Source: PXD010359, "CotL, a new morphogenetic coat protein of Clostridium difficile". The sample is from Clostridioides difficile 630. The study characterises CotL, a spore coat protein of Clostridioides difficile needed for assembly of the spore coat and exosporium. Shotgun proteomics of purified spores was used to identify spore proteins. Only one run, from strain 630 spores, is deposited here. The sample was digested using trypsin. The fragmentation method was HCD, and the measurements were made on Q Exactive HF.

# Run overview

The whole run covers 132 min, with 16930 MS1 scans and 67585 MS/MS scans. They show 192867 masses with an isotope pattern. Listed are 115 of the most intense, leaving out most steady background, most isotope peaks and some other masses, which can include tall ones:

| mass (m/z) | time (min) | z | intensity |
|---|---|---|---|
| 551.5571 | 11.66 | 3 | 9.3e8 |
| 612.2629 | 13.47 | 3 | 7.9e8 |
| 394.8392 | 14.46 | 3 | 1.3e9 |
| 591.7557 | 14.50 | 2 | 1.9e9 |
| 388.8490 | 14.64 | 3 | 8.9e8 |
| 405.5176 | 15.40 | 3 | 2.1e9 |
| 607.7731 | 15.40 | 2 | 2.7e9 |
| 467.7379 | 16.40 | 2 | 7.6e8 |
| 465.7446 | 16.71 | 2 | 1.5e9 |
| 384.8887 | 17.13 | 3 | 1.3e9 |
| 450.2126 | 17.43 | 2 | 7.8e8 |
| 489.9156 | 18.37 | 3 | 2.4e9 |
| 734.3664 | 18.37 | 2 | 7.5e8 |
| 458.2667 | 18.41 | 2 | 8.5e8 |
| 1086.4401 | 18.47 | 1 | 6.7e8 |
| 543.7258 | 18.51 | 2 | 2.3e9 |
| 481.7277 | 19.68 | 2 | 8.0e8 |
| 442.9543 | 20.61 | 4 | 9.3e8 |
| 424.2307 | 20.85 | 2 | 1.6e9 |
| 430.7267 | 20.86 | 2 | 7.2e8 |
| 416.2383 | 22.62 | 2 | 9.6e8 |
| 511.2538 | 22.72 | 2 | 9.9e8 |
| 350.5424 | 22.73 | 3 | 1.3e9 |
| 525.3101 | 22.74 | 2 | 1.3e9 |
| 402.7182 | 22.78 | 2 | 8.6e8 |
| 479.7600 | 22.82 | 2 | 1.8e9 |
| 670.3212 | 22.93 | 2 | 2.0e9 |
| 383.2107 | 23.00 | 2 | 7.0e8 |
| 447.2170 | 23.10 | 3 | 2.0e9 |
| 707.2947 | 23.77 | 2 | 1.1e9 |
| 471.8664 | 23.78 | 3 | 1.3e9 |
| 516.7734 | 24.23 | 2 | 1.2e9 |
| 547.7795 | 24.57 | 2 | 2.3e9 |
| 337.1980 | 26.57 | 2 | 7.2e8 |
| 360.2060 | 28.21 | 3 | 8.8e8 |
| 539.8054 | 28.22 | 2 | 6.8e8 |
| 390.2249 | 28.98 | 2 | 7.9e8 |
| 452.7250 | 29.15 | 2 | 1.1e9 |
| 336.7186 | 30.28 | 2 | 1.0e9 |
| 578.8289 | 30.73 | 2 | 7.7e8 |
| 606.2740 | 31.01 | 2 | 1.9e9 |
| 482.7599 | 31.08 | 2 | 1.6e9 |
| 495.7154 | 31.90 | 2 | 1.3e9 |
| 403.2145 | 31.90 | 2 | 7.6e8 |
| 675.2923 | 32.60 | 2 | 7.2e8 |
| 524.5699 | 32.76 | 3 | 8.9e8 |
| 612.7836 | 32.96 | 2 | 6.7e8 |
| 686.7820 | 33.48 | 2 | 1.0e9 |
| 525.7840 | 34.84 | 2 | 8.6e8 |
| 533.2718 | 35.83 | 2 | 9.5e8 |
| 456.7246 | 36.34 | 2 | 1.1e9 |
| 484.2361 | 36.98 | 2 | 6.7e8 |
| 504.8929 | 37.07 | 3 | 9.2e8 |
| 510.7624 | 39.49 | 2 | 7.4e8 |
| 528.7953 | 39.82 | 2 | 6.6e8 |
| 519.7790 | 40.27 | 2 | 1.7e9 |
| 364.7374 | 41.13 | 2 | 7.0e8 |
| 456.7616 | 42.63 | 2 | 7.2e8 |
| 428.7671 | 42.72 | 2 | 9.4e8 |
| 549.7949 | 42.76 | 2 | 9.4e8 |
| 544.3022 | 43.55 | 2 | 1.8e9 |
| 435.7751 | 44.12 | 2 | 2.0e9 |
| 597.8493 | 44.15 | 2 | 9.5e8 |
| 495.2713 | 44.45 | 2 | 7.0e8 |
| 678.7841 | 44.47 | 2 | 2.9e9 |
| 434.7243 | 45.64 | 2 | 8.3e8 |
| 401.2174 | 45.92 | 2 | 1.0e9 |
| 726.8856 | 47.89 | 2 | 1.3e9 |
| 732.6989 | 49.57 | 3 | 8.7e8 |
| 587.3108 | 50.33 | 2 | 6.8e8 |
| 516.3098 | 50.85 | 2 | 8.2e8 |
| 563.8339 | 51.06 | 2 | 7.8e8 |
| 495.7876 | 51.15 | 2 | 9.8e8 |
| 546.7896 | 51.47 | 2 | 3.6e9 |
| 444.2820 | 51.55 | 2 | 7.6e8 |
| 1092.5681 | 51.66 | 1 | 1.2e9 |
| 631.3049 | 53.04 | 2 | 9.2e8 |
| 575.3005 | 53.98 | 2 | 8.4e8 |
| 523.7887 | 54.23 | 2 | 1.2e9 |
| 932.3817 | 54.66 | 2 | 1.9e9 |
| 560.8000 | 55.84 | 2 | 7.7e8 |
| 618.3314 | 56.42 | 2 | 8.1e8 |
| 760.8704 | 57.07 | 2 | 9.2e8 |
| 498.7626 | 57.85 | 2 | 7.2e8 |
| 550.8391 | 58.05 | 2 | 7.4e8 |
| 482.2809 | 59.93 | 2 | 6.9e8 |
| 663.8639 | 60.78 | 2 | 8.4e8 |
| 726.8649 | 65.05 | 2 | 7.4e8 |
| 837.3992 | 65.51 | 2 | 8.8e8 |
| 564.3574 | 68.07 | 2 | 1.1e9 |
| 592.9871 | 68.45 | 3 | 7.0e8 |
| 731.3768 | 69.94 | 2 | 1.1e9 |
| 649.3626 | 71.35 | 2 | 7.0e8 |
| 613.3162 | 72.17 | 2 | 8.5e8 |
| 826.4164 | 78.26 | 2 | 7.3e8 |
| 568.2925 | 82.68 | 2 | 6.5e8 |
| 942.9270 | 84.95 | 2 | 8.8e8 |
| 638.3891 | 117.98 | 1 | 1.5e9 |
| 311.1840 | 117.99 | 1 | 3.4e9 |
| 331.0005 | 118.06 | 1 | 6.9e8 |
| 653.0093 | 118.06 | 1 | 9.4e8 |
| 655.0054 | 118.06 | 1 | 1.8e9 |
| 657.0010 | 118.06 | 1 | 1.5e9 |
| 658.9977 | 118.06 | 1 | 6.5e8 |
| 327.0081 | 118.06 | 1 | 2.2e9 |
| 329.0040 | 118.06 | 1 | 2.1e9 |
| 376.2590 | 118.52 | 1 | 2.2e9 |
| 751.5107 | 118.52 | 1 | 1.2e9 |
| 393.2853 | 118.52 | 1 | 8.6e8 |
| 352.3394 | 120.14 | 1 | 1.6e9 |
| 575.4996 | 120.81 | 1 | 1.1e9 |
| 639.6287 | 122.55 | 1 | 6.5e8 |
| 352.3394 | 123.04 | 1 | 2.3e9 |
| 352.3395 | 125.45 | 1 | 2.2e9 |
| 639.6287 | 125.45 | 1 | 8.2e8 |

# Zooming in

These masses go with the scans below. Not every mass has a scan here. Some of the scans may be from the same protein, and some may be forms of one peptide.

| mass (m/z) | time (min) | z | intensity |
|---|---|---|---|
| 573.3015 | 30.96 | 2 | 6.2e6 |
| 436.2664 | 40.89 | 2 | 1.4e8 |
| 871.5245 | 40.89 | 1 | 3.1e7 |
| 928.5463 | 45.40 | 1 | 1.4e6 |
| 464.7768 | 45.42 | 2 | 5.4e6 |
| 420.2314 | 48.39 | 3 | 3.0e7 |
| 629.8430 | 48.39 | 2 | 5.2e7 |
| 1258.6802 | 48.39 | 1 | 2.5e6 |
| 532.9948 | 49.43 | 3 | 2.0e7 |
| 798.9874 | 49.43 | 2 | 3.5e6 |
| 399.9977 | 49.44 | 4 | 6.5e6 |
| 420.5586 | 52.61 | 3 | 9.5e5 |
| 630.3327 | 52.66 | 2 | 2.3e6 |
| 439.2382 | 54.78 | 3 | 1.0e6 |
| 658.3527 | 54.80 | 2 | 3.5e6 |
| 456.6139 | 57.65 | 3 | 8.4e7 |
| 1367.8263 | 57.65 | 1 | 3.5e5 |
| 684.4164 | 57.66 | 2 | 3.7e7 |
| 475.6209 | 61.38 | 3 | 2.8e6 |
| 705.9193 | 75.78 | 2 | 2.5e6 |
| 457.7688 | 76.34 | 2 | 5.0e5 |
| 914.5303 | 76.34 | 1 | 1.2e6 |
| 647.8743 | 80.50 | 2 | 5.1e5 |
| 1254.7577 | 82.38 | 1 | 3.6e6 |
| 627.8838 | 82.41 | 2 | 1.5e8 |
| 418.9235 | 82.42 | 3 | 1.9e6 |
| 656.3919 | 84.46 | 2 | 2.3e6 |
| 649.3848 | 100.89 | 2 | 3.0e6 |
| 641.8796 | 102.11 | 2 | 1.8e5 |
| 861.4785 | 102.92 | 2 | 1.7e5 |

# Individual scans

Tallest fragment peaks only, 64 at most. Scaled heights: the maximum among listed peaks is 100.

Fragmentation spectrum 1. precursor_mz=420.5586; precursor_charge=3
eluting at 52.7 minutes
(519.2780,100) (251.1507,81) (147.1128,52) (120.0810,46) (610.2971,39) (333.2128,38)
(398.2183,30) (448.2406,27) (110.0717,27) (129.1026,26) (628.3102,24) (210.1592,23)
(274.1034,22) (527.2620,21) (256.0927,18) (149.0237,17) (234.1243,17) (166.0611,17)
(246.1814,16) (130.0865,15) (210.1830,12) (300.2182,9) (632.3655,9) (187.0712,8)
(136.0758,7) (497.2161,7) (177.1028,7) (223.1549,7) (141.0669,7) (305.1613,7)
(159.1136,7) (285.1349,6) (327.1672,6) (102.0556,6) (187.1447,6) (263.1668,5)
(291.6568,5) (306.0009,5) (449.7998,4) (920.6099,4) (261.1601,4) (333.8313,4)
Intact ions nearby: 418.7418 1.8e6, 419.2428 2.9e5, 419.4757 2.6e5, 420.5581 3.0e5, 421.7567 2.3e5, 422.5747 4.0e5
Peak annotations: immonium E 102.0556, immonium H 110.0717, immonium F 120.0810, y1-H2O 129.1026, y1-NH3 130.0865, y1 147.1128, internal AN[Deamidated] 187.0712, a2 223.1549, y2 246.1814, b2 251.1507, internal AN[Deamidated]S-H2O 256.0927, internal AN[Deamidated]S 274.1034, internal HF 285.1349, y3 333.2128, b3 398.2183, y4 448.2406, y5 519.2780, b4 527.2620, b5-H2O 610.2971, b5 628.3102, y6 632.3655
ID: LHFETIAN[Deamidated]SVK
Assignment confidence: 99%
Other possibilities: none
Source protein: 4-hydroxy-tetrahydrodipicolinate synthase (dapA2, Q17ZW8)

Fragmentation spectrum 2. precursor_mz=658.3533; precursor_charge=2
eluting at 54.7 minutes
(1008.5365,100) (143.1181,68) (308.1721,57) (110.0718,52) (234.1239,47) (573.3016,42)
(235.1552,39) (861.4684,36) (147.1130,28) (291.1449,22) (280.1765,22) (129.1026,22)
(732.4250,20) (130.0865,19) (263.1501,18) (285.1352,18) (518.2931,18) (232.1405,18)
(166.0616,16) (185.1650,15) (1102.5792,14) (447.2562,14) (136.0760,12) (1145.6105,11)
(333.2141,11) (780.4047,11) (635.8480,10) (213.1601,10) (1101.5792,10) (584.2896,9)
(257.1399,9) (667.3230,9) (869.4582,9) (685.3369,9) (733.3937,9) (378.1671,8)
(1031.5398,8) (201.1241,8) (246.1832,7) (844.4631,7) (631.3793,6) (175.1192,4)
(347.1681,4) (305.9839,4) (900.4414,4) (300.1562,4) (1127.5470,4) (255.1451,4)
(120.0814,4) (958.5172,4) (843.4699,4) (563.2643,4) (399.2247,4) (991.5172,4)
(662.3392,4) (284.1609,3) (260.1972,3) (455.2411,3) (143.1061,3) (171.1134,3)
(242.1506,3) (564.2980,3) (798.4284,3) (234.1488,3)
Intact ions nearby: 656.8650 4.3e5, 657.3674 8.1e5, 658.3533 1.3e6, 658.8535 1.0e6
Relative to scan 1, this peptide measures about 56.04 Da heavier. The peaks in common include scan 1's y1, y2 and y3.
Peak annotations: immonium H 110.0718, immonium F 120.0814, y1-H2O 129.1026, y1-NH3 130.0865, a1 143.1181, y1 147.1130, b1 171.1134, y2 246.1832, internal HF-CO 257.1399, a2 280.1765, internal HF 285.1352, b2 308.1721, y3 333.2141, internal FET 378.1671, y4 447.2562, b3 455.2411, y5 518.2931, y10-H2O++ 564.2980, y10++ 573.3016, b4 584.2896, y6 631.3793, b5-H2O 667.3230, b5 685.3369, y7 732.4250, b6-H2O 780.4047, y8-H2O 843.4699, y8 861.4684, b7 869.4582, y9-NH3 991.5172, y9 1008.5365, y10 1145.6105
ID: [Carbamidomethyl]-LHFETIANSVK
Assignment confidence: 85%
Other possibilities: none of these 15%
Source protein: 4-hydroxy-tetrahydrodipicolinate synthase (dapA2, Q17ZW8)

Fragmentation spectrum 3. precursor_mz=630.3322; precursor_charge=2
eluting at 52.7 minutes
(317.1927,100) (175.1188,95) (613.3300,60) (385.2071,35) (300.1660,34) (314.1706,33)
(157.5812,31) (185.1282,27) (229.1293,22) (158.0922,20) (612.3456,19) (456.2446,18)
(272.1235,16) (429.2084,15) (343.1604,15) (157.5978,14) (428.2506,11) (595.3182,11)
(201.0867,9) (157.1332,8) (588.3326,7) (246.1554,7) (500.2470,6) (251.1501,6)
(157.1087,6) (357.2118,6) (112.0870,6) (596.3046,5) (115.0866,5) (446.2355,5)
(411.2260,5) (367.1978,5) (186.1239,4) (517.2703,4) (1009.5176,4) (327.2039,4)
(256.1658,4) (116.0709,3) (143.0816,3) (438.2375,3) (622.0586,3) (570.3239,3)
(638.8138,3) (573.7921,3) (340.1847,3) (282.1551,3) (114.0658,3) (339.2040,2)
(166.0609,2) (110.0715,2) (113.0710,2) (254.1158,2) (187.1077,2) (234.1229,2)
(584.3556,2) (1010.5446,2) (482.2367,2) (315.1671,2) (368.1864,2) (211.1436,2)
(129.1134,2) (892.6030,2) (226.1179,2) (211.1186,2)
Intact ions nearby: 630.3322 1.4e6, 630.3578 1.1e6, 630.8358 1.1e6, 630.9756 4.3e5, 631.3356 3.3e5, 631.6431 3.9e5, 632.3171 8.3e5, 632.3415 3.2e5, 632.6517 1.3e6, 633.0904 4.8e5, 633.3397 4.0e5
Peak annotations: no assignments
ID: none found

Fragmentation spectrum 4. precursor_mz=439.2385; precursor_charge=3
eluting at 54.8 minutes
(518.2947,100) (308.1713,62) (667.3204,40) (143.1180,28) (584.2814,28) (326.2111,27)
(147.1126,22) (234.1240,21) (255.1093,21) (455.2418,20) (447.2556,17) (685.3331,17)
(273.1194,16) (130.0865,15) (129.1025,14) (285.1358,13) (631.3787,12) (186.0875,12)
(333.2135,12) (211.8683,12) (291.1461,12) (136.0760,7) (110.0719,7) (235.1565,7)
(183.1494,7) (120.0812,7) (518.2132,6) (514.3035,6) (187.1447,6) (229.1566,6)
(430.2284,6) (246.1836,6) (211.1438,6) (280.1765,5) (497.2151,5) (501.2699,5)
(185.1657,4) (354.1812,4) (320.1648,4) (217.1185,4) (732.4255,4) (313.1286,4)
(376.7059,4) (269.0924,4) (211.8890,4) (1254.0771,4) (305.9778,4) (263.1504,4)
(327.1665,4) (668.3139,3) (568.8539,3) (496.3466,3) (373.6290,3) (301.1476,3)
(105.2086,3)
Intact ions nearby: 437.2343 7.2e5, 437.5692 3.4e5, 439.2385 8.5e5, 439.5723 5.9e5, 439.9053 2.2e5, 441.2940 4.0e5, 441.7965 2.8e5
Same neutral mass as scan 2, in a different charge state and at about the same time. Shared peaks include scan 2's b5, y1, y2, y3, y4, y5, y6 and y7.
Peak annotations: immonium H 110.0719, immonium F 120.0812, y1-H2O 129.1025, y1-NH3 130.0865, a1 143.1180, y1 147.1126, internal AN 186.0875, y2-NH3 229.1566, y2 246.1836, internal ANS-H2O 255.1093, internal ANS 273.1194, a2 280.1765, internal HF 285.1358, b2 308.1713, y3 333.2135, y4-NH3 430.2284, y4 447.2556, b3 455.2418, y5-NH3 501.2699, y5 518.2947, b4 584.2814, y6 631.3787, b5-H2O 667.3204, b5 685.3331, y7 732.4255
ID: [Carbamidomethyl]-LHFETIANSVK
Assignment confidence: 55%
Other possibilities: LH[Carbamidomethyl]FETIANSVK 20%; none of these 25%
The fragments leave the site open.
Source protein: 4-hydroxy-tetrahydrodipicolinate synthase (dapA2, Q17ZW8), if the peptide is right

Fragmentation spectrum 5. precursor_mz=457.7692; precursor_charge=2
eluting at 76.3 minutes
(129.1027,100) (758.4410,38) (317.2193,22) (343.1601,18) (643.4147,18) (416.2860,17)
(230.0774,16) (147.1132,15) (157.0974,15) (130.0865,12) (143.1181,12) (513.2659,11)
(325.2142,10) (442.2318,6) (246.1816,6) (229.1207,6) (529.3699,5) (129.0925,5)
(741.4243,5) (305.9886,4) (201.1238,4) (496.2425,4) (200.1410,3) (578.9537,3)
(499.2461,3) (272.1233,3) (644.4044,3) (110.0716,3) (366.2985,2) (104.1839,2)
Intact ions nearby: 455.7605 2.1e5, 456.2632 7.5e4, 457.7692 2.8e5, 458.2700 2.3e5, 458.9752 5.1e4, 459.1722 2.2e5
Peak annotations: a1 129.1027, y1-NH3 130.0865, y1 147.1132, b1 157.0974, internal DN 230.0774, y2 246.1816, b2 272.1233, y3 317.2193, internal DNI 343.1601, y4 416.2860, internal DNIV 442.2318, b4 499.2461, y5 529.3699, y6 643.4147, y7-NH3 741.4243, y7 758.4410
ID: [Carbamyl]-IDNIVAVK
Assignment confidence: 85%
Other possibilities: none of these 15%
Source protein: 4-hydroxy-tetrahydrodipicolinate synthase (dapA2, Q17ZW8)

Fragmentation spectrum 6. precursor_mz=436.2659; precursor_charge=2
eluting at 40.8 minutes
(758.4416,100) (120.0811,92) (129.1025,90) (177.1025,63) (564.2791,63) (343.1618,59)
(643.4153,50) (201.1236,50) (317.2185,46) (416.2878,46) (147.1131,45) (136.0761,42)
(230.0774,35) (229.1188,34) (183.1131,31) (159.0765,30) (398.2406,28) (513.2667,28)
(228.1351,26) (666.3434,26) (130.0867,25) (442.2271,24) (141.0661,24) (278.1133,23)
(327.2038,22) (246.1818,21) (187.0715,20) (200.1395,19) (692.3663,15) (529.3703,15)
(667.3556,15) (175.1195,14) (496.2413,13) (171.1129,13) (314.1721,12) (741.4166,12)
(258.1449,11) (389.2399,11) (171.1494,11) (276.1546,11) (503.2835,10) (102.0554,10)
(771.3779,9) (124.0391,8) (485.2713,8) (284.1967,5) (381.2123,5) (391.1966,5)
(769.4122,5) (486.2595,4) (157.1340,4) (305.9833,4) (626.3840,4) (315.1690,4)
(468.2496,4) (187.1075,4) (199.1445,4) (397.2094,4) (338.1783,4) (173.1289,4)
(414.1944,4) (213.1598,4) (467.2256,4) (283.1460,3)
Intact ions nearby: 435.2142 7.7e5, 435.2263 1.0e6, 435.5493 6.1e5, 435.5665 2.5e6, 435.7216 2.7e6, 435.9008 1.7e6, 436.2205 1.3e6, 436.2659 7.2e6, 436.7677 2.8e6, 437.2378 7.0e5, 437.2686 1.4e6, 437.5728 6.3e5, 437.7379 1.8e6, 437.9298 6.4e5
Compared with scan 5, the neutral mass is about 43.01 Da lighter. Recurring here: scan 5's y1, y2, y3, y4, y5, y6 and y7. Moved by the same mass: that scan's b2 to 229.1188.
Peak annotations: y1-H2O 129.1025, y1-NH3 130.0867, y1 147.1131, a2 201.1236, b2 229.1188, y2 246.1818, internal IVA 284.1967, a3 315.1690, y3 317.2185, internal NIV 327.2038, b3 343.1618, internal NIVA 398.2406, y4 416.2878, internal DNIV 442.2271, y5 529.3703, y6-NH3 626.3840, y6 643.4153, y7-NH3 741.4166, y7 758.4416
ID: IDNIVAVK
Assignment confidence: 99%
Other possibilities: none
Source protein: 4-hydroxy-tetrahydrodipicolinate synthase (dapA2, Q17ZW8)

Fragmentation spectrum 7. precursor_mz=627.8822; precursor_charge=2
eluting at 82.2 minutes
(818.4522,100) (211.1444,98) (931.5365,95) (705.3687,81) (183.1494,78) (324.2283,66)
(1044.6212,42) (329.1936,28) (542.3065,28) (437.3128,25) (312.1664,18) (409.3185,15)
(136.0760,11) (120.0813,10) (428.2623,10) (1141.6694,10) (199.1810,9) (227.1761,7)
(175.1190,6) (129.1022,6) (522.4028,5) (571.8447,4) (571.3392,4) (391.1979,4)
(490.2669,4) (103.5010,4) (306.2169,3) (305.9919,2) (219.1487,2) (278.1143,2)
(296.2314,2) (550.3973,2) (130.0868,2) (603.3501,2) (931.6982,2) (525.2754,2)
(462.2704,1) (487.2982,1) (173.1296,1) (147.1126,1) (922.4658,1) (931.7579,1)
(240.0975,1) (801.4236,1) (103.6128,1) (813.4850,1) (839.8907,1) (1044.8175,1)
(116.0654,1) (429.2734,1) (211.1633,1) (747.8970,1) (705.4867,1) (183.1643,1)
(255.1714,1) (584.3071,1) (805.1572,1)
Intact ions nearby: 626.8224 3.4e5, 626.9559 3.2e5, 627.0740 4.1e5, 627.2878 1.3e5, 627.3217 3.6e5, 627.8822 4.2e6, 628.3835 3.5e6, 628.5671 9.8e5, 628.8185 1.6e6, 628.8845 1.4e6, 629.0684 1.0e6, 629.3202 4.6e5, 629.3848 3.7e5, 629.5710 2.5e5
Peak annotations: immonium Y 136.0760, y1 175.1190, a2 183.1494, internal II-CO 199.1810, b2 211.1444, internal II 227.1761, internal YN 278.1143, a3 296.2314, b3-H2O 306.2169, y3-NH3 312.1664, b3 324.2283, y3 329.1936, internal LYN 391.1979, a4 409.3185, y4 428.2623, b4 437.3128, internal LYNV 490.2669, a5 522.4028, y5-NH3 525.2754, y5 542.3065, b5 550.3973, y10++ 571.3392, y10++ M+1 571.8447, y6 705.3687, y7-NH3 801.4236, y7 818.4522, y8 931.5365, y9 1044.6212, y10 1141.6694
ID: LPIILYNVPGR
Assignment confidence: 99%
Other possibilities: none
Source protein: 4-hydroxy-tetrahydrodipicolinate synthase (dapA2, Q17ZW8)

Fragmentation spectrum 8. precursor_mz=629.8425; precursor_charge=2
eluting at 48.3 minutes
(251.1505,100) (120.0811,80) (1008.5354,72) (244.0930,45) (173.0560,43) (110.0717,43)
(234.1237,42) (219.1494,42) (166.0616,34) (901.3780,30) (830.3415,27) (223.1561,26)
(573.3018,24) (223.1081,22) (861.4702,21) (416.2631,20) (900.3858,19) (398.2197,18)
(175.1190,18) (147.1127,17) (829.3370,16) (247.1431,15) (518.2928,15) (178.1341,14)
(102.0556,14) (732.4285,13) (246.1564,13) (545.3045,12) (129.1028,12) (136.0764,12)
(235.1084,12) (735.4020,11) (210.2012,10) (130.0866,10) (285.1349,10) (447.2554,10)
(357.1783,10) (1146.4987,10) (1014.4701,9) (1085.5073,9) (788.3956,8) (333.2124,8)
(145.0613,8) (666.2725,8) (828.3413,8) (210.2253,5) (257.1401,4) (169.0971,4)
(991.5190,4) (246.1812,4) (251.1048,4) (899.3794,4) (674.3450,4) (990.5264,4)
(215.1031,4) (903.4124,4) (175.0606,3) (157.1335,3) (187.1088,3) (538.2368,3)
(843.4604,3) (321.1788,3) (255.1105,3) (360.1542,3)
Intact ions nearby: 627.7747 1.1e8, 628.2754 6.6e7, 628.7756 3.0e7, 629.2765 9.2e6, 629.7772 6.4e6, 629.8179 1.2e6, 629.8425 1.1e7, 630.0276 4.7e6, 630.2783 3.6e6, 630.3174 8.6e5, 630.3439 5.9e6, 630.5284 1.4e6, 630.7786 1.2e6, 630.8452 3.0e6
Relative to scan 2, the neutral mass is about 57.02 Da lighter. Recurring here: that scan's y2, y3, y4, y5, y7, y8, y9 and y10++. Moved by the same mass: that scan's b2 to 251.1505, b3 to 398.2197.
Peak annotations: immonium E 102.0556, immonium H 110.0717, immonium F 120.0811, y1-H2O 129.1028, y1-NH3 130.0866, y1 147.1127, internal SV-H2O 169.0971, internal SV 187.1088, a2 223.1561, y2 246.1812, b2 251.1505, internal HF-CO 257.1401, internal HF 285.1349, y3 333.2124, b3 398.2197, y4 447.2554, y5 518.2928, y10++ 573.3018, y7 732.4285, y8-H2O 843.4604, y8 861.4702, y9-H2O 990.5264, y9 1008.5354
ID: LHFETIANSVK
Assignment confidence: 99%
Other possibilities: none
Source protein: 4-hydroxy-tetrahydrodipicolinate synthase (dapA2, Q17ZW8)

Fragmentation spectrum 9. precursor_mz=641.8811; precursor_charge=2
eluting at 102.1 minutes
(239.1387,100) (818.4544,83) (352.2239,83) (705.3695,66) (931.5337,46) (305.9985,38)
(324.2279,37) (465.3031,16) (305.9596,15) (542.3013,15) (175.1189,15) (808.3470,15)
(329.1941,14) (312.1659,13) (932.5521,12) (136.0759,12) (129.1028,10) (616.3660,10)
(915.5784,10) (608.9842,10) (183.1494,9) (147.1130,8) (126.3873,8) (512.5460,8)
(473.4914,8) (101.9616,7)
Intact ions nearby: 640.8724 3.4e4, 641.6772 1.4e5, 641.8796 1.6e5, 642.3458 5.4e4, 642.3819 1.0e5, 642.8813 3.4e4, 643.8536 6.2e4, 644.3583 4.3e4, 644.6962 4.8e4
Relative to scan 7, this peptide measures about 28.00 Da heavier. Recurring here: that scan's y1, y3, y5, y6, y7 and y8. Moved by the same mass: that scan's b2 to 239.1387, b3 to 352.2239, b4 to 465.3031.
Peak annotations: immonium Y 136.0759, y1 175.1189, b2 239.1387, y3-NH3 312.1659, a3 324.2279, y3 329.1941, b3 352.2239, b4 465.3031, y5 542.3013, y6 705.3695, y7 818.4544, y8 931.5337
ID: [Formyl]-LPIILYNVPGR
Assignment confidence: 90%
Other possibilities: none
Source protein: 4-hydroxy-tetrahydrodipicolinate synthase (dapA2, Q17ZW8)

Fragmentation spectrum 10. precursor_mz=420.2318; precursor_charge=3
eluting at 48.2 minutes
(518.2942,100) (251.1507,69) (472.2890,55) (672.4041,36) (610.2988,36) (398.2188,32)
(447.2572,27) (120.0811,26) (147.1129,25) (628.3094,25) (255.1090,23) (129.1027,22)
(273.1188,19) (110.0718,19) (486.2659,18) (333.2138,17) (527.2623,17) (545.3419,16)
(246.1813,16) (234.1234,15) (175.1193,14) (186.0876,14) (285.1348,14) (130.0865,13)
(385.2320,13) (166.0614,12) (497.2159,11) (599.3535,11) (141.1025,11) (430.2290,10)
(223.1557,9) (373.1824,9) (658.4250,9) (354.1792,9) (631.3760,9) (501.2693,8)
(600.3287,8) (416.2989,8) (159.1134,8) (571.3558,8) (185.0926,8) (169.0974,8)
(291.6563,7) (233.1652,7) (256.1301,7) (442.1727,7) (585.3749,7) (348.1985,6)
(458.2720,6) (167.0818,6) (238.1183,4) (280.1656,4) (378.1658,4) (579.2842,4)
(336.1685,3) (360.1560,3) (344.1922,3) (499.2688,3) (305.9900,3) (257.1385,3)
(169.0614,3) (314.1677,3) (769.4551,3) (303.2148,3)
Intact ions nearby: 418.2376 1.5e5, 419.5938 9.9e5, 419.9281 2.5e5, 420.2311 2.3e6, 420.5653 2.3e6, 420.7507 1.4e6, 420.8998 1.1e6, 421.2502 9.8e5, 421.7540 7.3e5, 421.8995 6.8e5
The same neutral mass as scan 8, in a different charge state and at about the same time. Shared peaks include that scan's b2, b3, y1, y2, y3, y4 and y5.
Peak annotations: immonium H 110.0718, immonium F 120.0811, y1-H2O 129.1027, y1-NH3 130.0865, y1 147.1129, internal AN 186.0876, a2 223.1557, y2 246.1813, b2 251.1507, internal ANS-H2O 255.1090, internal HF-CO 257.1385, internal ANS 273.1188, internal HF 285.1348, y3 333.2138, internal FET-H2O 360.1560, internal FET 378.1658, b3 398.2188, y4-NH3 430.2290, y4 447.2572, a4 499.2688, y5-NH3 501.2693, y5 518.2942, b4 527.2623, b5-H2O 610.2988, b5 628.3094, y6 631.3760
ID: LHFETIANSVK
Assignment confidence: 99%
Other possibilities: none
Source protein: 4-hydroxy-tetrahydrodipicolinate synthase (dapA2, Q17ZW8)
Probably mixed in: APSIPSLR (2+), giving b2 169.0974, y1 175.1193, b3 256.1301, y4 472.2890, y5 585.3749, y6 672.4041, y7 769.4551

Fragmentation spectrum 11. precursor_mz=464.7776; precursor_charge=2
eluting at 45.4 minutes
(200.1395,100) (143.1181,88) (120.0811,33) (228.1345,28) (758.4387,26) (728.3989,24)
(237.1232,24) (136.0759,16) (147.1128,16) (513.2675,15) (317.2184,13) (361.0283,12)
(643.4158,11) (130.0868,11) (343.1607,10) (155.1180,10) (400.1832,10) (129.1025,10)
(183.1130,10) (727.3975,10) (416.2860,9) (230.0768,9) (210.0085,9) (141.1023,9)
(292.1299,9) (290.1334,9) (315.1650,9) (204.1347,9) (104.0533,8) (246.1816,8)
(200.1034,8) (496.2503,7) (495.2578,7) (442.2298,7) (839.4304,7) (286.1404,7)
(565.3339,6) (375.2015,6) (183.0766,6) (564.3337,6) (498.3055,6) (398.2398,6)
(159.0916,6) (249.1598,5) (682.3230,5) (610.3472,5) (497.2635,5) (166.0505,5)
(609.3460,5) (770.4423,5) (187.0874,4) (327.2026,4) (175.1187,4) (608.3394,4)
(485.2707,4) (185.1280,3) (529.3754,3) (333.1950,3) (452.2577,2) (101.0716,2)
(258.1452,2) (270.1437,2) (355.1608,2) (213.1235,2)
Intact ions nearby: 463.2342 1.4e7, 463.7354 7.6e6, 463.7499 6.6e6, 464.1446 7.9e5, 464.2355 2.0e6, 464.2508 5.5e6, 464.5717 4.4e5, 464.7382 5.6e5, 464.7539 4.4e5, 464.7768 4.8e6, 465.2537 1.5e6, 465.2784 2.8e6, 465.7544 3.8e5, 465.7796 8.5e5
Relative to scan 6, the neutral mass is about 57.02 Da heavier. Shared peaks include scan 6's y1, y2, y3, y4, y5, y6 and y7. Shifted by that mass: scan 6's b2 to 286.1404, b3 to 400.1832.
Peak annotations: y1-H2O 129.1025, y1-NH3 130.0868, a1 143.1181, y1 147.1128, y2 246.1816, a2 258.1452, b2 286.1404, y3 317.2184, internal NIV 327.2026, internal DNI 343.1607, internal NIVA 398.2398, b3 400.1832, y4 416.2860, internal DNIV 442.2298, a4 485.2707, b4-H2O 495.2578, b4 513.2675, y5 529.3754, y6 643.4158, y7 758.4387
ID: [Carbamidomethyl]-IDNIVAVK
Assignment confidence: 90%
Other possibilities: none
Source protein: 4-hydroxy-tetrahydrodipicolinate synthase (dapA2, Q17ZW8)

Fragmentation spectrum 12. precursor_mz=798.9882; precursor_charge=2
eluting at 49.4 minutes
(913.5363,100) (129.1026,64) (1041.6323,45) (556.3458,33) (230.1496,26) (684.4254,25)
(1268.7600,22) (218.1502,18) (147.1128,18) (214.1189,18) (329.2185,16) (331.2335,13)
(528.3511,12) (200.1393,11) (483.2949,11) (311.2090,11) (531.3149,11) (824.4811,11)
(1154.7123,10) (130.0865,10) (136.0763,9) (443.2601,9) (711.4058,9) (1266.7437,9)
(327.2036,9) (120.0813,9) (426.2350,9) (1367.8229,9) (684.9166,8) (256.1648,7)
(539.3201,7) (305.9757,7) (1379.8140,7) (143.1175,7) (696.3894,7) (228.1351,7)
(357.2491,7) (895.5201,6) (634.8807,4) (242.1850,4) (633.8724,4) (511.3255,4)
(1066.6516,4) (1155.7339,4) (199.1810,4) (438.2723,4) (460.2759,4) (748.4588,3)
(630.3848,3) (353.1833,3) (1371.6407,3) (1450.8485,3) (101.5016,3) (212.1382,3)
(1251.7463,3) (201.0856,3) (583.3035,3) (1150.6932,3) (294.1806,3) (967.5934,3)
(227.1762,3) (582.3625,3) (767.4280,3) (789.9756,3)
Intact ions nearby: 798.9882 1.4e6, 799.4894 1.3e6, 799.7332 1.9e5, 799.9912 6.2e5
Peak annotations: y1-H2O 129.1026, y1-NH3 130.0865, y1 147.1128, y2-H2O 200.1393, internal AE 201.0856, b2-H2O 212.1382, internal VN 214.1189, y2 218.1502, internal NI 228.1351, b2 230.1496, internal IK 242.1850, b3-H2O 311.2090, internal VNI 327.2036, b3 329.2185, y3 331.2335, b4-NH3 426.2350, b4 443.2601, y4 460.2759, a5 528.3511, y5 531.3149, b5-NH3 539.3201, b5 556.3458, y6 630.3848, b12++ 633.8724, y12++ 634.8807, y13++ 684.4254, y14++ 748.4588, parent-H2O++ 789.9756, y9-H2O 895.5201, y9 913.5363, b9 967.5934, y10 1041.6323, b10 1066.6516, y11 1154.7123, y12-NH3 1251.7463, b12 1266.7437, y12 1268.7600, y13 1367.8229, b13 1379.8140, b14 1450.8485
ID: TKVNIKPSVVAELAK
Assignment confidence: 99%
Other possibilities: none
Source protein: 4-hydroxy-tetrahydrodipicolinate synthase (dapA2, Q17ZW8)

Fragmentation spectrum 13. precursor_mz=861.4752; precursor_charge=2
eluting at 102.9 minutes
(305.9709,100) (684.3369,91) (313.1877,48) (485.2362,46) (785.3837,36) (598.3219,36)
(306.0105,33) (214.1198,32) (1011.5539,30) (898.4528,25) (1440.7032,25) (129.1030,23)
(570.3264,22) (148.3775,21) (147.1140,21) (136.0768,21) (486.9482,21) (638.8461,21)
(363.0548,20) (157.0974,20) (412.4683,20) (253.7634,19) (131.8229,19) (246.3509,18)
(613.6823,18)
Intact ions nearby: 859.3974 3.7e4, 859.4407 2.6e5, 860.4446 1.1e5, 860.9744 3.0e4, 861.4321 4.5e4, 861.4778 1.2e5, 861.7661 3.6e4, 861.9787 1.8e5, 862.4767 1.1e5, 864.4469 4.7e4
Peak annotations: a1 129.1030, immonium Y 136.0768, y1 147.1140, b1 157.0974, b2 214.1198, b3 313.1877, b5 485.2362, a6 570.3264, b6 598.3219, y5 684.3369, y6 785.3837, y8 1011.5539
ID: [Carbamyl]-LGVDGLLIITPYYNK
Assignment confidence: 90%
Other possibilities: none
Source protein: 4-hydroxy-tetrahydrodipicolinate synthase (dapA2, Q17ZW8)

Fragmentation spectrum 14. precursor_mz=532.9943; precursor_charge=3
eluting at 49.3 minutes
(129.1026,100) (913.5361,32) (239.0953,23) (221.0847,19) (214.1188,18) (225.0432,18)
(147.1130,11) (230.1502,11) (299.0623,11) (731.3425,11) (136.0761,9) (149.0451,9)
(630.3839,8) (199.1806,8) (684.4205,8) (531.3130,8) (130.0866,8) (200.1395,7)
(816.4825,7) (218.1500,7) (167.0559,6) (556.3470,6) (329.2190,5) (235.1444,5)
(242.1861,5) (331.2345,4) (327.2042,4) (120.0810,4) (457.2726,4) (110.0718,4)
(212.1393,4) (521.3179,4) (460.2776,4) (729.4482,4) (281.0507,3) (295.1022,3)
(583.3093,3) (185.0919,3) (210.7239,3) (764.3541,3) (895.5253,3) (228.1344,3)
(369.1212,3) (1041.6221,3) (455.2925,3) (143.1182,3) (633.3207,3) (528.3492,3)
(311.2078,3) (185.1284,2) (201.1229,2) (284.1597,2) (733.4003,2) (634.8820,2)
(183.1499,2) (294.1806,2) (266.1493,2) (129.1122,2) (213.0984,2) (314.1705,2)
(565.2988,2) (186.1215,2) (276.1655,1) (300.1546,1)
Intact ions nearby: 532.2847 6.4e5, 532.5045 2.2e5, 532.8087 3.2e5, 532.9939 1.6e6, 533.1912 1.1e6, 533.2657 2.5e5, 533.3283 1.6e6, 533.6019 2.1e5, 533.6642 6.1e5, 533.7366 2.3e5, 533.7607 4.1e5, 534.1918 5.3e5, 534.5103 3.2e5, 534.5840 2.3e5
The same neutral mass as scan 12, at another charge and at about the same time. The peaks in common include that scan's y3, y4, y5, y6, y9, y10, y12++ and y13++.
Peak annotations: y1-H2O 129.1026, y1-NH3 130.0866, y1 147.1130, y2-H2O 200.1395, y2-NH3 201.1229, b2-H2O 212.1393, y2 218.1500, b2 230.1502, internal PSV-H2O 266.1493, internal PSV 284.1597, internal VAE 300.1546, b3-H2O 311.2078, internal AEL 314.1705, internal VNI 327.2042, b3 329.2190, y3 331.2345, y9++ 457.2726, y4 460.2776, y10++ 521.3179, a5 528.3492, y5 531.3130, b5 556.3470, internal PSVVAE 583.3093, y6 630.3839, y12++ 634.8820, y13++ 684.4205, y7 729.4482, y8 816.4825, y9-H2O 895.5253, y9 913.5361, y10 1041.6221
ID: TKVNIKPSVVAELAK
Assignment confidence: 99%
Other possibilities: none
Source protein: 4-hydroxy-tetrahydrodipicolinate synthase (dapA2, Q17ZW8)

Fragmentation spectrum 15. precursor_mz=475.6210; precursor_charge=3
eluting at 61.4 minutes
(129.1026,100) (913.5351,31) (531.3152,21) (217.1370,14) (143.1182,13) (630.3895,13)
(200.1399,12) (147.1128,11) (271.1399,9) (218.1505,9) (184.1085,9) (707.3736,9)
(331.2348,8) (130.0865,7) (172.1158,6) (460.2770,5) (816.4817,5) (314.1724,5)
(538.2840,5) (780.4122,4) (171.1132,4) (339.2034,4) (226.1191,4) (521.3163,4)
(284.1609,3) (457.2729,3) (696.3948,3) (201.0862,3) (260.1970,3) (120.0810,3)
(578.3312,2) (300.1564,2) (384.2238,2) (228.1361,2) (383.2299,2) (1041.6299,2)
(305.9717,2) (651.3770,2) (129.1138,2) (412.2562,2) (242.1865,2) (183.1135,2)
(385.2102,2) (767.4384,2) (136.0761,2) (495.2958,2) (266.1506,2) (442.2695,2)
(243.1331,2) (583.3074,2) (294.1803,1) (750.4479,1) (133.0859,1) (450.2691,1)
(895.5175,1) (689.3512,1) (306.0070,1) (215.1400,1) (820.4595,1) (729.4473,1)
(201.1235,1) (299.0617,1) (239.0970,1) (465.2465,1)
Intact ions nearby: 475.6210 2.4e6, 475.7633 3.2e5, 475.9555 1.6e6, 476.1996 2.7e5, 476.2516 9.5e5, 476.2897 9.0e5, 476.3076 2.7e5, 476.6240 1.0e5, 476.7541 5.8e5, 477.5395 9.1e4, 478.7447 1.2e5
Relative to scan 14, the neutral mass is about 172.12 Da lighter. The peaks in common include scan 14's y5, y6, y7, y8, y9, y9++, y10 and y10++. Shifted by that mass: scan 14's b5 to 384.2238 (b3 here).
Peak annotations: a1 129.1026, y1-NH3 130.0865, internal VA-CO 143.1182, y1 147.1128, internal VA 171.1132, y2-H2O 200.1399, internal AE 201.0862, y2-NH3 201.1235, internal EL-CO 215.1400, y2 218.1505, internal NI 228.1361, internal IK 242.1865, internal EL 243.1331, internal PSV-H2O 266.1506, b2 271.1399, internal PSV 284.1609, internal VAE 300.1564, internal AEL 314.1724, y3 331.2348, internal PSVV 383.2299, b3 384.2238, internal AELA 385.2102, internal KPSV 412.2562, y4-H2O 442.2695, y9++ 457.2729, y4 460.2770, b4-NH3 495.2958, y10++ 521.3163, y5 531.3152, internal PSVVAE 583.3074, y6 630.3895, b6 696.3948, y7 729.4473, y8 816.4817, y9-H2O 895.5175, y9 913.5351, y10 1041.6299
ID: [Carbamidomethyl]-VNIKPSVVAELAK
Assignment confidence: 75%
Other possibilities: none of these 25%
Source protein: 4-hydroxy-tetrahydrodipicolinate synthase (dapA2, Q17ZW8), if the peptide is right

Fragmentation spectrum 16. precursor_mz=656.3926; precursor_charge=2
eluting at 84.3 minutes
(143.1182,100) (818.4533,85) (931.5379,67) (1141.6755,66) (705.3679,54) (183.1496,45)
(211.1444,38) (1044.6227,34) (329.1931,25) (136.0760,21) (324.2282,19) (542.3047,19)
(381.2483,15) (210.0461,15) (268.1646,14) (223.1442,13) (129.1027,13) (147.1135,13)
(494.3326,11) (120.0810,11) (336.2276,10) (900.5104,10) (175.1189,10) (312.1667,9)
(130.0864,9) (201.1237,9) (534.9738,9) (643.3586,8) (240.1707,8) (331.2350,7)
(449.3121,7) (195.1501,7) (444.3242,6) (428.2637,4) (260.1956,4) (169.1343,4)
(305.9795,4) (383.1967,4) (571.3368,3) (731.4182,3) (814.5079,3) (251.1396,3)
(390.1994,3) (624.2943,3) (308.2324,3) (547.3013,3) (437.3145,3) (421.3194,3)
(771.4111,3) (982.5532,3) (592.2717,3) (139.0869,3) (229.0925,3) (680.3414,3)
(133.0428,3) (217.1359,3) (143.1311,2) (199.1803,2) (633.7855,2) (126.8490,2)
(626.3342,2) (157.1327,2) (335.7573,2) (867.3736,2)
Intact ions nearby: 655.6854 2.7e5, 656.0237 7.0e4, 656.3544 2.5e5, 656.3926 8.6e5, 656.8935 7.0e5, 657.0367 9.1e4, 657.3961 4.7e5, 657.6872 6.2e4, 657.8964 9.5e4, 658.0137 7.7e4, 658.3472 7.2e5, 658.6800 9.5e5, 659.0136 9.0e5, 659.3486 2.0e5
Against scan 7, the neutral mass is about 57.02 Da heavier. Shared peaks include that scan's y4, y5, y6, y7, y8, y9, y10 and y10++. Moved by the same mass: that scan's b2 to 268.1646, b3 to 381.2483, b4 to 494.3326.
Peak annotations: immonium Y 136.0760, a1 143.1182, y1 175.1189, internal PI-CO 183.1496, internal PI 211.1444, a2 240.1707, b2 268.1646, y3-NH3 312.1667, internal PII 324.2282, y3 329.1931, b3 381.2483, y4 428.2637, internal PIIL 437.3145, b4 494.3326, y5 542.3047, y10++ 571.3368, y6 705.3679, y7 818.4533, y8 931.5379, y9 1044.6227, y10 1141.6755
ID: [Carbamidomethyl]-LPIILYNVPGR
Assignment confidence: 85%
Other possibilities: none of these 15%
Source protein: 4-hydroxy-tetrahydrodipicolinate synthase (dapA2, Q17ZW8)

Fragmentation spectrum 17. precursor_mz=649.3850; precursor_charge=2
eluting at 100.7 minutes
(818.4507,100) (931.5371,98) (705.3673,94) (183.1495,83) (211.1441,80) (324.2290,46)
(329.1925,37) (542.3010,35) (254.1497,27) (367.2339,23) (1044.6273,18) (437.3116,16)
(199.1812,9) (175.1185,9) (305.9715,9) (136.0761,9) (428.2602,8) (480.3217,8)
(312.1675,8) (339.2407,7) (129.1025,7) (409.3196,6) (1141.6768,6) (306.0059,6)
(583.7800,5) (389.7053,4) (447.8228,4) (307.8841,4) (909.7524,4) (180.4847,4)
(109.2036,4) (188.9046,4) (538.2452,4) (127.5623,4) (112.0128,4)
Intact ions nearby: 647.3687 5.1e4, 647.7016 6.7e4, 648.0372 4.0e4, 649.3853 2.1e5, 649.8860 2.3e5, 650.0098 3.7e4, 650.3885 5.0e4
Relative to scan 16, the neutral mass is about 14.02 Da lighter. Recurring here: that scan's y3, y4, y5, y6, y7, y8, y9 and y10. Shifted by that mass: that scan's b2 to 254.1497, b3 to 367.2339, b4 to 480.3217.
Peak annotations: a1 129.1025, immonium Y 136.0761, y1 175.1185, internal PI-CO 183.1495, internal PI 211.1441, b2 254.1497, y3-NH3 312.1675, internal PII 324.2290, y3 329.1925, a3 339.2407, b3 367.2339, y4 428.2602, internal PIIL 437.3116, b4 480.3217, y5 542.3010, y6 705.3673, y7 818.4507, y8 931.5371, y9 1044.6273, y10 1141.6768
ID: [Carbamyl]-LPIILYNVPGR
Assignment confidence: 90%
Other possibilities: none
Source protein: 4-hydroxy-tetrahydrodipicolinate synthase (dapA2, Q17ZW8)

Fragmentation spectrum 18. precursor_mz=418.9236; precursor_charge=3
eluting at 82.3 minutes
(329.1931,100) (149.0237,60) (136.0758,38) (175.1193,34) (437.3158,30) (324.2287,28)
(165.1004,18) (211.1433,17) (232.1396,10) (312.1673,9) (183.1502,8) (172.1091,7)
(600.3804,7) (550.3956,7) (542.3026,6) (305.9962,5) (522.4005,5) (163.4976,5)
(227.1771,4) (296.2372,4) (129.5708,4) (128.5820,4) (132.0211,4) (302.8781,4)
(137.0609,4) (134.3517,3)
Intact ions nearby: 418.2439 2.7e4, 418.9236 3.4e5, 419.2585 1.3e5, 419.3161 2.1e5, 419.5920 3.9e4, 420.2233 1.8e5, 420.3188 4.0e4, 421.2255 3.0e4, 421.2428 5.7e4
The same neutral mass as scan 7, at another charge and at about the same time. Shared peaks include scan 7's b2, b3, b4, b5, y1, y3 and y5.
Peak annotations: immonium Y 136.0758, y3++ 165.1004, y1 175.1193, a2 183.1502, b2 211.1433, internal II 227.1771, y2 232.1396, a3 296.2372, y3-NH3 312.1673, b3 324.2287, y3 329.1931, b4 437.3158, a5 522.4005, y5 542.3026, b5 550.3956
ID: LPIILYNVPGR
Assignment confidence: 99%
Other possibilities: none
Source protein: 4-hydroxy-tetrahydrodipicolinate synthase (dapA2, Q17ZW8)

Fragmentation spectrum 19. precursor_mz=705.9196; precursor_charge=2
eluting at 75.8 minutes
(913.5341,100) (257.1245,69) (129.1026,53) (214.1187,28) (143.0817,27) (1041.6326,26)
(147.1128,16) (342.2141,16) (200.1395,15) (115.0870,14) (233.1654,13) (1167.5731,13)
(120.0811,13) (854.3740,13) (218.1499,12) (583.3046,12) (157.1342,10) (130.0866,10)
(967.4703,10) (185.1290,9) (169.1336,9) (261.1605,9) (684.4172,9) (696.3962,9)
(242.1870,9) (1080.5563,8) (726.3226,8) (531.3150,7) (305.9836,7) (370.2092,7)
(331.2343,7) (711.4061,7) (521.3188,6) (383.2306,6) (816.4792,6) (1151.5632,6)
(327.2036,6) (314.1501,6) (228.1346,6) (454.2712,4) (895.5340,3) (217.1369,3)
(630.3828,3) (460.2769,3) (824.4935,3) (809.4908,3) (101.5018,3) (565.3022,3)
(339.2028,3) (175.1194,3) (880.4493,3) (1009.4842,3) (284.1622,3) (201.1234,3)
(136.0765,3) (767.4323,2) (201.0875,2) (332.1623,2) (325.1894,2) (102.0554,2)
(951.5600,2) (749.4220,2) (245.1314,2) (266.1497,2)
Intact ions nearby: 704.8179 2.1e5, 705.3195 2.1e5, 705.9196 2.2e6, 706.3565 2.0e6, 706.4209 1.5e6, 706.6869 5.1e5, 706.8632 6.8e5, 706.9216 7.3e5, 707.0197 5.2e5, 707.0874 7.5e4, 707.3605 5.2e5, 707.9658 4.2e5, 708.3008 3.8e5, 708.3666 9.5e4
Compared with scan 14, the neutral mass is about 186.14 Da lighter. The peaks in common include scan 14's y3, y4, y5, y6, y8, y9, y10 and y10++. Moved by the same mass: scan 14's b3 to 143.0817 (b1 here), b5 to 370.2092 (b3 here).
Peak annotations: immonium E 102.0554, a1 115.0870, y1-H2O 129.1026, y1-NH3 130.0866, b1 143.0817, y1 147.1128, internal LA-CO 157.1342, internal LA 185.1290, y2-H2O 200.1395, internal AE 201.0875, y2-NH3 201.1234, y2 218.1499, internal NI 228.1346, internal IK 242.1870, b2 257.1245, internal PSV-H2O 266.1497, internal PSV 284.1622, y3 331.2343, a3 342.2141, b3 370.2092, internal PSVV 383.2306, y4 460.2769, y10++ 521.3188, y5 531.3150, internal PSVVAE 583.3046, y6 630.3828, y8 816.4792, y9 913.5341, b9 951.5600, y10 1041.6326
ID: [Carbamyl]-VNIKPSVVAELAK
Assignment confidence: 90%
Other possibilities: none
Source protein: 4-hydroxy-tetrahydrodipicolinate synthase (dapA2, Q17ZW8)

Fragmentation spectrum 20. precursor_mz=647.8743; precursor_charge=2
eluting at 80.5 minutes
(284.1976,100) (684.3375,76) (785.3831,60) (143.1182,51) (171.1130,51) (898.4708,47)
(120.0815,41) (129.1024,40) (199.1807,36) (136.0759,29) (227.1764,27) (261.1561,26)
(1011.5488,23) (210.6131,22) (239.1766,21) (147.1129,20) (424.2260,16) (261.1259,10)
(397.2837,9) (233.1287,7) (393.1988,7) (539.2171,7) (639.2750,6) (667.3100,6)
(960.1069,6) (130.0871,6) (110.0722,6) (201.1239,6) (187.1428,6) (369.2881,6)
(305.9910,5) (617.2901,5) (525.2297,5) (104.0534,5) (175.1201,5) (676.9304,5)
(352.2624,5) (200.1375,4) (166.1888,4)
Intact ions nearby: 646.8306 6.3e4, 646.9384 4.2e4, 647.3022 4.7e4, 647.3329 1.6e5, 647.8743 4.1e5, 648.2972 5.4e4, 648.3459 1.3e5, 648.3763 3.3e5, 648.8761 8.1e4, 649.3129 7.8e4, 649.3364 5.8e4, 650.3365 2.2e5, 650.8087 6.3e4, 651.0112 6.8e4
Compared with scan 13, this peptide measures about 427.20 Da lighter. Recurring here: scan 13's y1, y5, y6 and y8.
Peak annotations: y1-H2O 129.1024, y1-NH3 130.0871, immonium Y 136.0759, a2 143.1182, y1 147.1129, b2 171.1130, internal LL-CO 199.1807, internal LL 227.1764, internal PY-CO 233.1287, internal PY 261.1259, y2 261.1561, b3 284.1976, a4 369.2881, y6++ 393.1988, b4 397.2837, y3 424.2260, y5-NH3 667.3100, y5 684.3375, y6 785.3831, y7 898.4708, y8 1011.5488
ID: GLLIITPYYNK
Assignment confidence: 99%
Other possibilities: none
Source protein: 4-hydroxy-tetrahydrodipicolinate synthase (dapA2, Q17ZW8)

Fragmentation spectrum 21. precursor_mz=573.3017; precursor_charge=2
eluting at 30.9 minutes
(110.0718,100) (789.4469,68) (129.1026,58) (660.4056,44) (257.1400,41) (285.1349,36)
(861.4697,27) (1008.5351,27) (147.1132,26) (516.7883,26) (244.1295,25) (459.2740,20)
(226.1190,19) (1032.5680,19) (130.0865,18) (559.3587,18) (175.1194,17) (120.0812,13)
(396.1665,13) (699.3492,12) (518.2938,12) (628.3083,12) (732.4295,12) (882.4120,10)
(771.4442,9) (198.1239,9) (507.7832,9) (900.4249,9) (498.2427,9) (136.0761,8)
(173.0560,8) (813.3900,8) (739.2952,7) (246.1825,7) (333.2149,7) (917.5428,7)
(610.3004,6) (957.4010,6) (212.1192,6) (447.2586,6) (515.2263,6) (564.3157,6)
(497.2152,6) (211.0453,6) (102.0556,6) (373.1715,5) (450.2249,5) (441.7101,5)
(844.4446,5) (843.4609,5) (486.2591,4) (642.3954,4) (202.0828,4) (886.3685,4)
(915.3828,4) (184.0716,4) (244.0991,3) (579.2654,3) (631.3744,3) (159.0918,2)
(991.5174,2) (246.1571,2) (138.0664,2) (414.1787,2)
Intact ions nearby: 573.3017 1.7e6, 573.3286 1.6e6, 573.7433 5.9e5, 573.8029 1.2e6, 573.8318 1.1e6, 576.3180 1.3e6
Against scan 8, the neutral mass is about 113.08 Da lighter. Recurring here: scan 8's y1, y2, y3, y4, y5, y7, y8 and y9. Shifted by that mass: that scan's b3 to 285.1349 (b2 here).
Peak annotations: immonium E 102.0556, immonium H 110.0718, immonium F 120.0812, y1-H2O 129.1026, y1-NH3 130.0865, y1 147.1132, internal NS-H2O 184.0716, internal NS 202.0828, y2 246.1825, a2 257.1400, b2 285.1349, y3 333.2149, b3-H2O 396.1665, b3 414.1787, b8-H2O++ 441.7101, y4 447.2586, b4-H2O 497.2152, b4 515.2263, y5 518.2938, b5-H2O 610.3004, b5 628.3083, y6 631.3744, b6 699.3492, y7 732.4295, b7 813.3900, y8-H2O 843.4609, y8-NH3 844.4446, y8 861.4697, b8-H2O 882.4120, b8 900.4249, y9-NH3 991.5174, y9 1008.5351
ID: HFETIANSVK
Assignment confidence: 99%
Other possibilities: none
Source protein: 4-hydroxy-tetrahydrodipicolinate synthase (dapA2, Q17ZW8)

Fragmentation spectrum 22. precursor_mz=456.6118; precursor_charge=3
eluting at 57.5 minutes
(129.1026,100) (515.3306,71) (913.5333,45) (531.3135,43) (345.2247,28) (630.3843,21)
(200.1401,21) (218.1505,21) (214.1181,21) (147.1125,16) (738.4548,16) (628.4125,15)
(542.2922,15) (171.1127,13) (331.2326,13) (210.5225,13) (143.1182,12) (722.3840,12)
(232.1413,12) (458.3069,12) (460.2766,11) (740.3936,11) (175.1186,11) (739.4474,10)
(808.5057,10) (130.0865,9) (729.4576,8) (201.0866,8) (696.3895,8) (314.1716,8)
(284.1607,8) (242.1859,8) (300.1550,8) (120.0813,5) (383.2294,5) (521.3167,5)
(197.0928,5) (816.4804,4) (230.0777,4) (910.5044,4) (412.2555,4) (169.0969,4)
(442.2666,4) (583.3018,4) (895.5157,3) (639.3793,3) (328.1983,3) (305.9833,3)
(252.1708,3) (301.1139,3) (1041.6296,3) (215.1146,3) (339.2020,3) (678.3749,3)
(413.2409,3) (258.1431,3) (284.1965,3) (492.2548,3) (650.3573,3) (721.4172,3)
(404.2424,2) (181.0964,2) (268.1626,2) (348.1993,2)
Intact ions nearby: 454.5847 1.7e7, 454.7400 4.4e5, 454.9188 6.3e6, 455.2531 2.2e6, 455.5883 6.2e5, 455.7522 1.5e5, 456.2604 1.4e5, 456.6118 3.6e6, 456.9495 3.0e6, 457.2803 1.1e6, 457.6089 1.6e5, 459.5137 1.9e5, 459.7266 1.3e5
Relative to scan 19, the neutral mass is about 43.01 Da lighter. The peaks in common include that scan's y3, y4, y5, y6, y8, y9, y10 and y10++. Shifted by that mass: scan 19's b2 to 214.1181.
Peak annotations: y1-H2O 129.1026, y1-NH3 130.0865, y1 147.1125, b2-NH3 197.0928, y2-H2O 200.1401, b2 214.1181, y2 218.1505, b5-NH3++ 268.1626, internal PSV 284.1607, internal VAE 300.1550, internal AEL 314.1716, y3 331.2326, internal PSVV 383.2294, internal KPSV 412.2555, internal VAEL 413.2409, y4-H2O 442.2666, y4 460.2766, y10++ 521.3167, y5 531.3135, y6 630.3843, b6 639.3793, b7-NH3 721.4172, y7 729.4576, b7 738.4548, y8 816.4804, y9-H2O 895.5157, y9 913.5333, y10 1041.6296
ID: VNIKPSVVAELAK
Assignment confidence: 99%
Other possibilities: none
Source protein: 4-hydroxy-tetrahydrodipicolinate synthase (dapA2, Q17ZW8)

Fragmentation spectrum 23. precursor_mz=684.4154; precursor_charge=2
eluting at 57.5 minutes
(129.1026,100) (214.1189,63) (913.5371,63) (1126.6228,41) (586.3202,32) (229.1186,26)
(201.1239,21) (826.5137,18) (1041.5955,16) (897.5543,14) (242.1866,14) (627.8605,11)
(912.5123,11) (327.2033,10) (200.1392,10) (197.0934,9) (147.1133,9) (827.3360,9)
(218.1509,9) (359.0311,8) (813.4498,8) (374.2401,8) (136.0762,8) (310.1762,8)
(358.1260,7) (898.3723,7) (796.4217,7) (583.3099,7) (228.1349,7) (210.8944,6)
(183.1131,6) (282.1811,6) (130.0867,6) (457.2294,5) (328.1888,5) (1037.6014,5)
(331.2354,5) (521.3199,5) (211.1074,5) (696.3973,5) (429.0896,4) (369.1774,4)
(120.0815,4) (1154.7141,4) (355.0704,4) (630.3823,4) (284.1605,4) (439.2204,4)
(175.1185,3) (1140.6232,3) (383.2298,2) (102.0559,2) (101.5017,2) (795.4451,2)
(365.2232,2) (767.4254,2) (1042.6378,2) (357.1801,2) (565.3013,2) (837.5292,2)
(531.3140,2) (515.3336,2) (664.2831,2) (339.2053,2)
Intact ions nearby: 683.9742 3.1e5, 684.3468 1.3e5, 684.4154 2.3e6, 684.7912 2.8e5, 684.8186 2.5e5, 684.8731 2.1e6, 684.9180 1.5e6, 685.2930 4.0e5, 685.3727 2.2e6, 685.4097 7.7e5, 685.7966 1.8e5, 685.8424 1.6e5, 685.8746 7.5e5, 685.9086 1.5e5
The same neutral mass as scan 22, in a different charge state and at about the same time. Shared peaks include that scan's b2, y1, y2, y3, y5, y6, y9 and y10++.
Peak annotations: immonium E 102.0559, y1-H2O 129.1026, y1-NH3 130.0867, y1 147.1133, b2-NH3 197.0934, y2-H2O 200.1392, y2-NH3 201.1239, b2 214.1189, y2 218.1509, internal PSV 284.1605, b3-NH3 310.1762, b3 327.2033, y3 331.2354, internal PSVV 383.2298, y10++ 521.3199, y5 531.3140, internal PSVVAE 583.3099, y6 630.3823, b8 837.5292, y9 913.5371, b10 1037.6014, y11 1154.7141
ID: VNIKPSVVAELAK
Assignment confidence: 99%
Other possibilities: none
Source protein: 4-hydroxy-tetrahydrodipicolinate synthase (dapA2, Q17ZW8)
Probably mixed in: EVVEVQVPDGVAK (2+), giving b2 229.1186, b3 328.1888, y4 374.2401, b4 457.2294, y6 586.3202, y8 813.4498, y9 912.5123, y11 1140.6232

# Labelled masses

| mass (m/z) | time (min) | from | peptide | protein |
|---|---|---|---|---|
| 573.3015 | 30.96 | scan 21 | HFETIANSVK | dapA2 |
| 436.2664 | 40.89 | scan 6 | IDNIVAVK | dapA2 |
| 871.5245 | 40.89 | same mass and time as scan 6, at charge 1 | IDNIVAVK | dapA2 |
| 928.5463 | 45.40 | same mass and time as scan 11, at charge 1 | [Carbamidomethyl]-IDNIVAVK | dapA2 |
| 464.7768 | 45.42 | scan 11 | [Carbamidomethyl]-IDNIVAVK | dapA2 |
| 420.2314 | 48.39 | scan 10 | LHFETIANSVK | dapA2 |
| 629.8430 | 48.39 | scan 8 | LHFETIANSVK | dapA2 |
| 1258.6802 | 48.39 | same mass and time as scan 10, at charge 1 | LHFETIANSVK | dapA2 |
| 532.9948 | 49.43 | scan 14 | TKVNIKPSVVAELAK | dapA2 |
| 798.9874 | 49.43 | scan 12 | TKVNIKPSVVAELAK | dapA2 |
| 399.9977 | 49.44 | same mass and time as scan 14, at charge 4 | TKVNIKPSVVAELAK | dapA2 |
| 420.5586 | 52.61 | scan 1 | LHFETIAN[Deamidated]SVK | dapA2 |
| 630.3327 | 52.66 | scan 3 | no label | - |
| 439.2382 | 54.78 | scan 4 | [Carbamidomethyl]-LHFETIANSVK (uncertain) | dapA2, if the peptide is right |
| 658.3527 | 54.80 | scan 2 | [Carbamidomethyl]-LHFETIANSVK | dapA2 |
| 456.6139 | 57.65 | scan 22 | VNIKPSVVAELAK | dapA2 |
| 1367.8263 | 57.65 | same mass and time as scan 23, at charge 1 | VNIKPSVVAELAK | dapA2 |
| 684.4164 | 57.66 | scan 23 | VNIKPSVVAELAK | dapA2 |
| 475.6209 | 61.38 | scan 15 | [Carbamidomethyl]-VNIKPSVVAELAK (uncertain) | dapA2, if the peptide is right |
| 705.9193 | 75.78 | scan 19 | [Carbamyl]-VNIKPSVVAELAK | dapA2 |
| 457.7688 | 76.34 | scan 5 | [Carbamyl]-IDNIVAVK | dapA2 |
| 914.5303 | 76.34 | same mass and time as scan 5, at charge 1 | [Carbamyl]-IDNIVAVK | dapA2 |
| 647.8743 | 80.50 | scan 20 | GLLIITPYYNK | dapA2 |
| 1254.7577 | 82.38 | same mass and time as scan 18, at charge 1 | LPIILYNVPGR | dapA2 |
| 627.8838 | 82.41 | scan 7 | LPIILYNVPGR | dapA2 |
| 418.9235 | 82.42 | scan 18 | LPIILYNVPGR | dapA2 |
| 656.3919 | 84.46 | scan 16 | [Carbamidomethyl]-LPIILYNVPGR | dapA2 |
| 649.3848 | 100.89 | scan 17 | [Carbamyl]-LPIILYNVPGR | dapA2 |
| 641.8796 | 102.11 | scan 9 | [Formyl]-LPIILYNVPGR | dapA2 |
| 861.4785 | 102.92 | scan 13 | [Carbamyl]-LGVDGLLIITPYYNK | dapA2 |

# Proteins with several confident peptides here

- Scans 1, 2, 5, 6, 7, 8, 9, 10, 11, 12, 13, 14, 16, 17, 18, 19, 20, 21, 22 and 23: 8 peptides of 4-hydroxy-tetrahydrodipicolinate synthase (dapA2, Q17ZW8). These scans cover residues 96-110 and 118-162 of its 293 residues. Scans 4 and 15 may belong here too.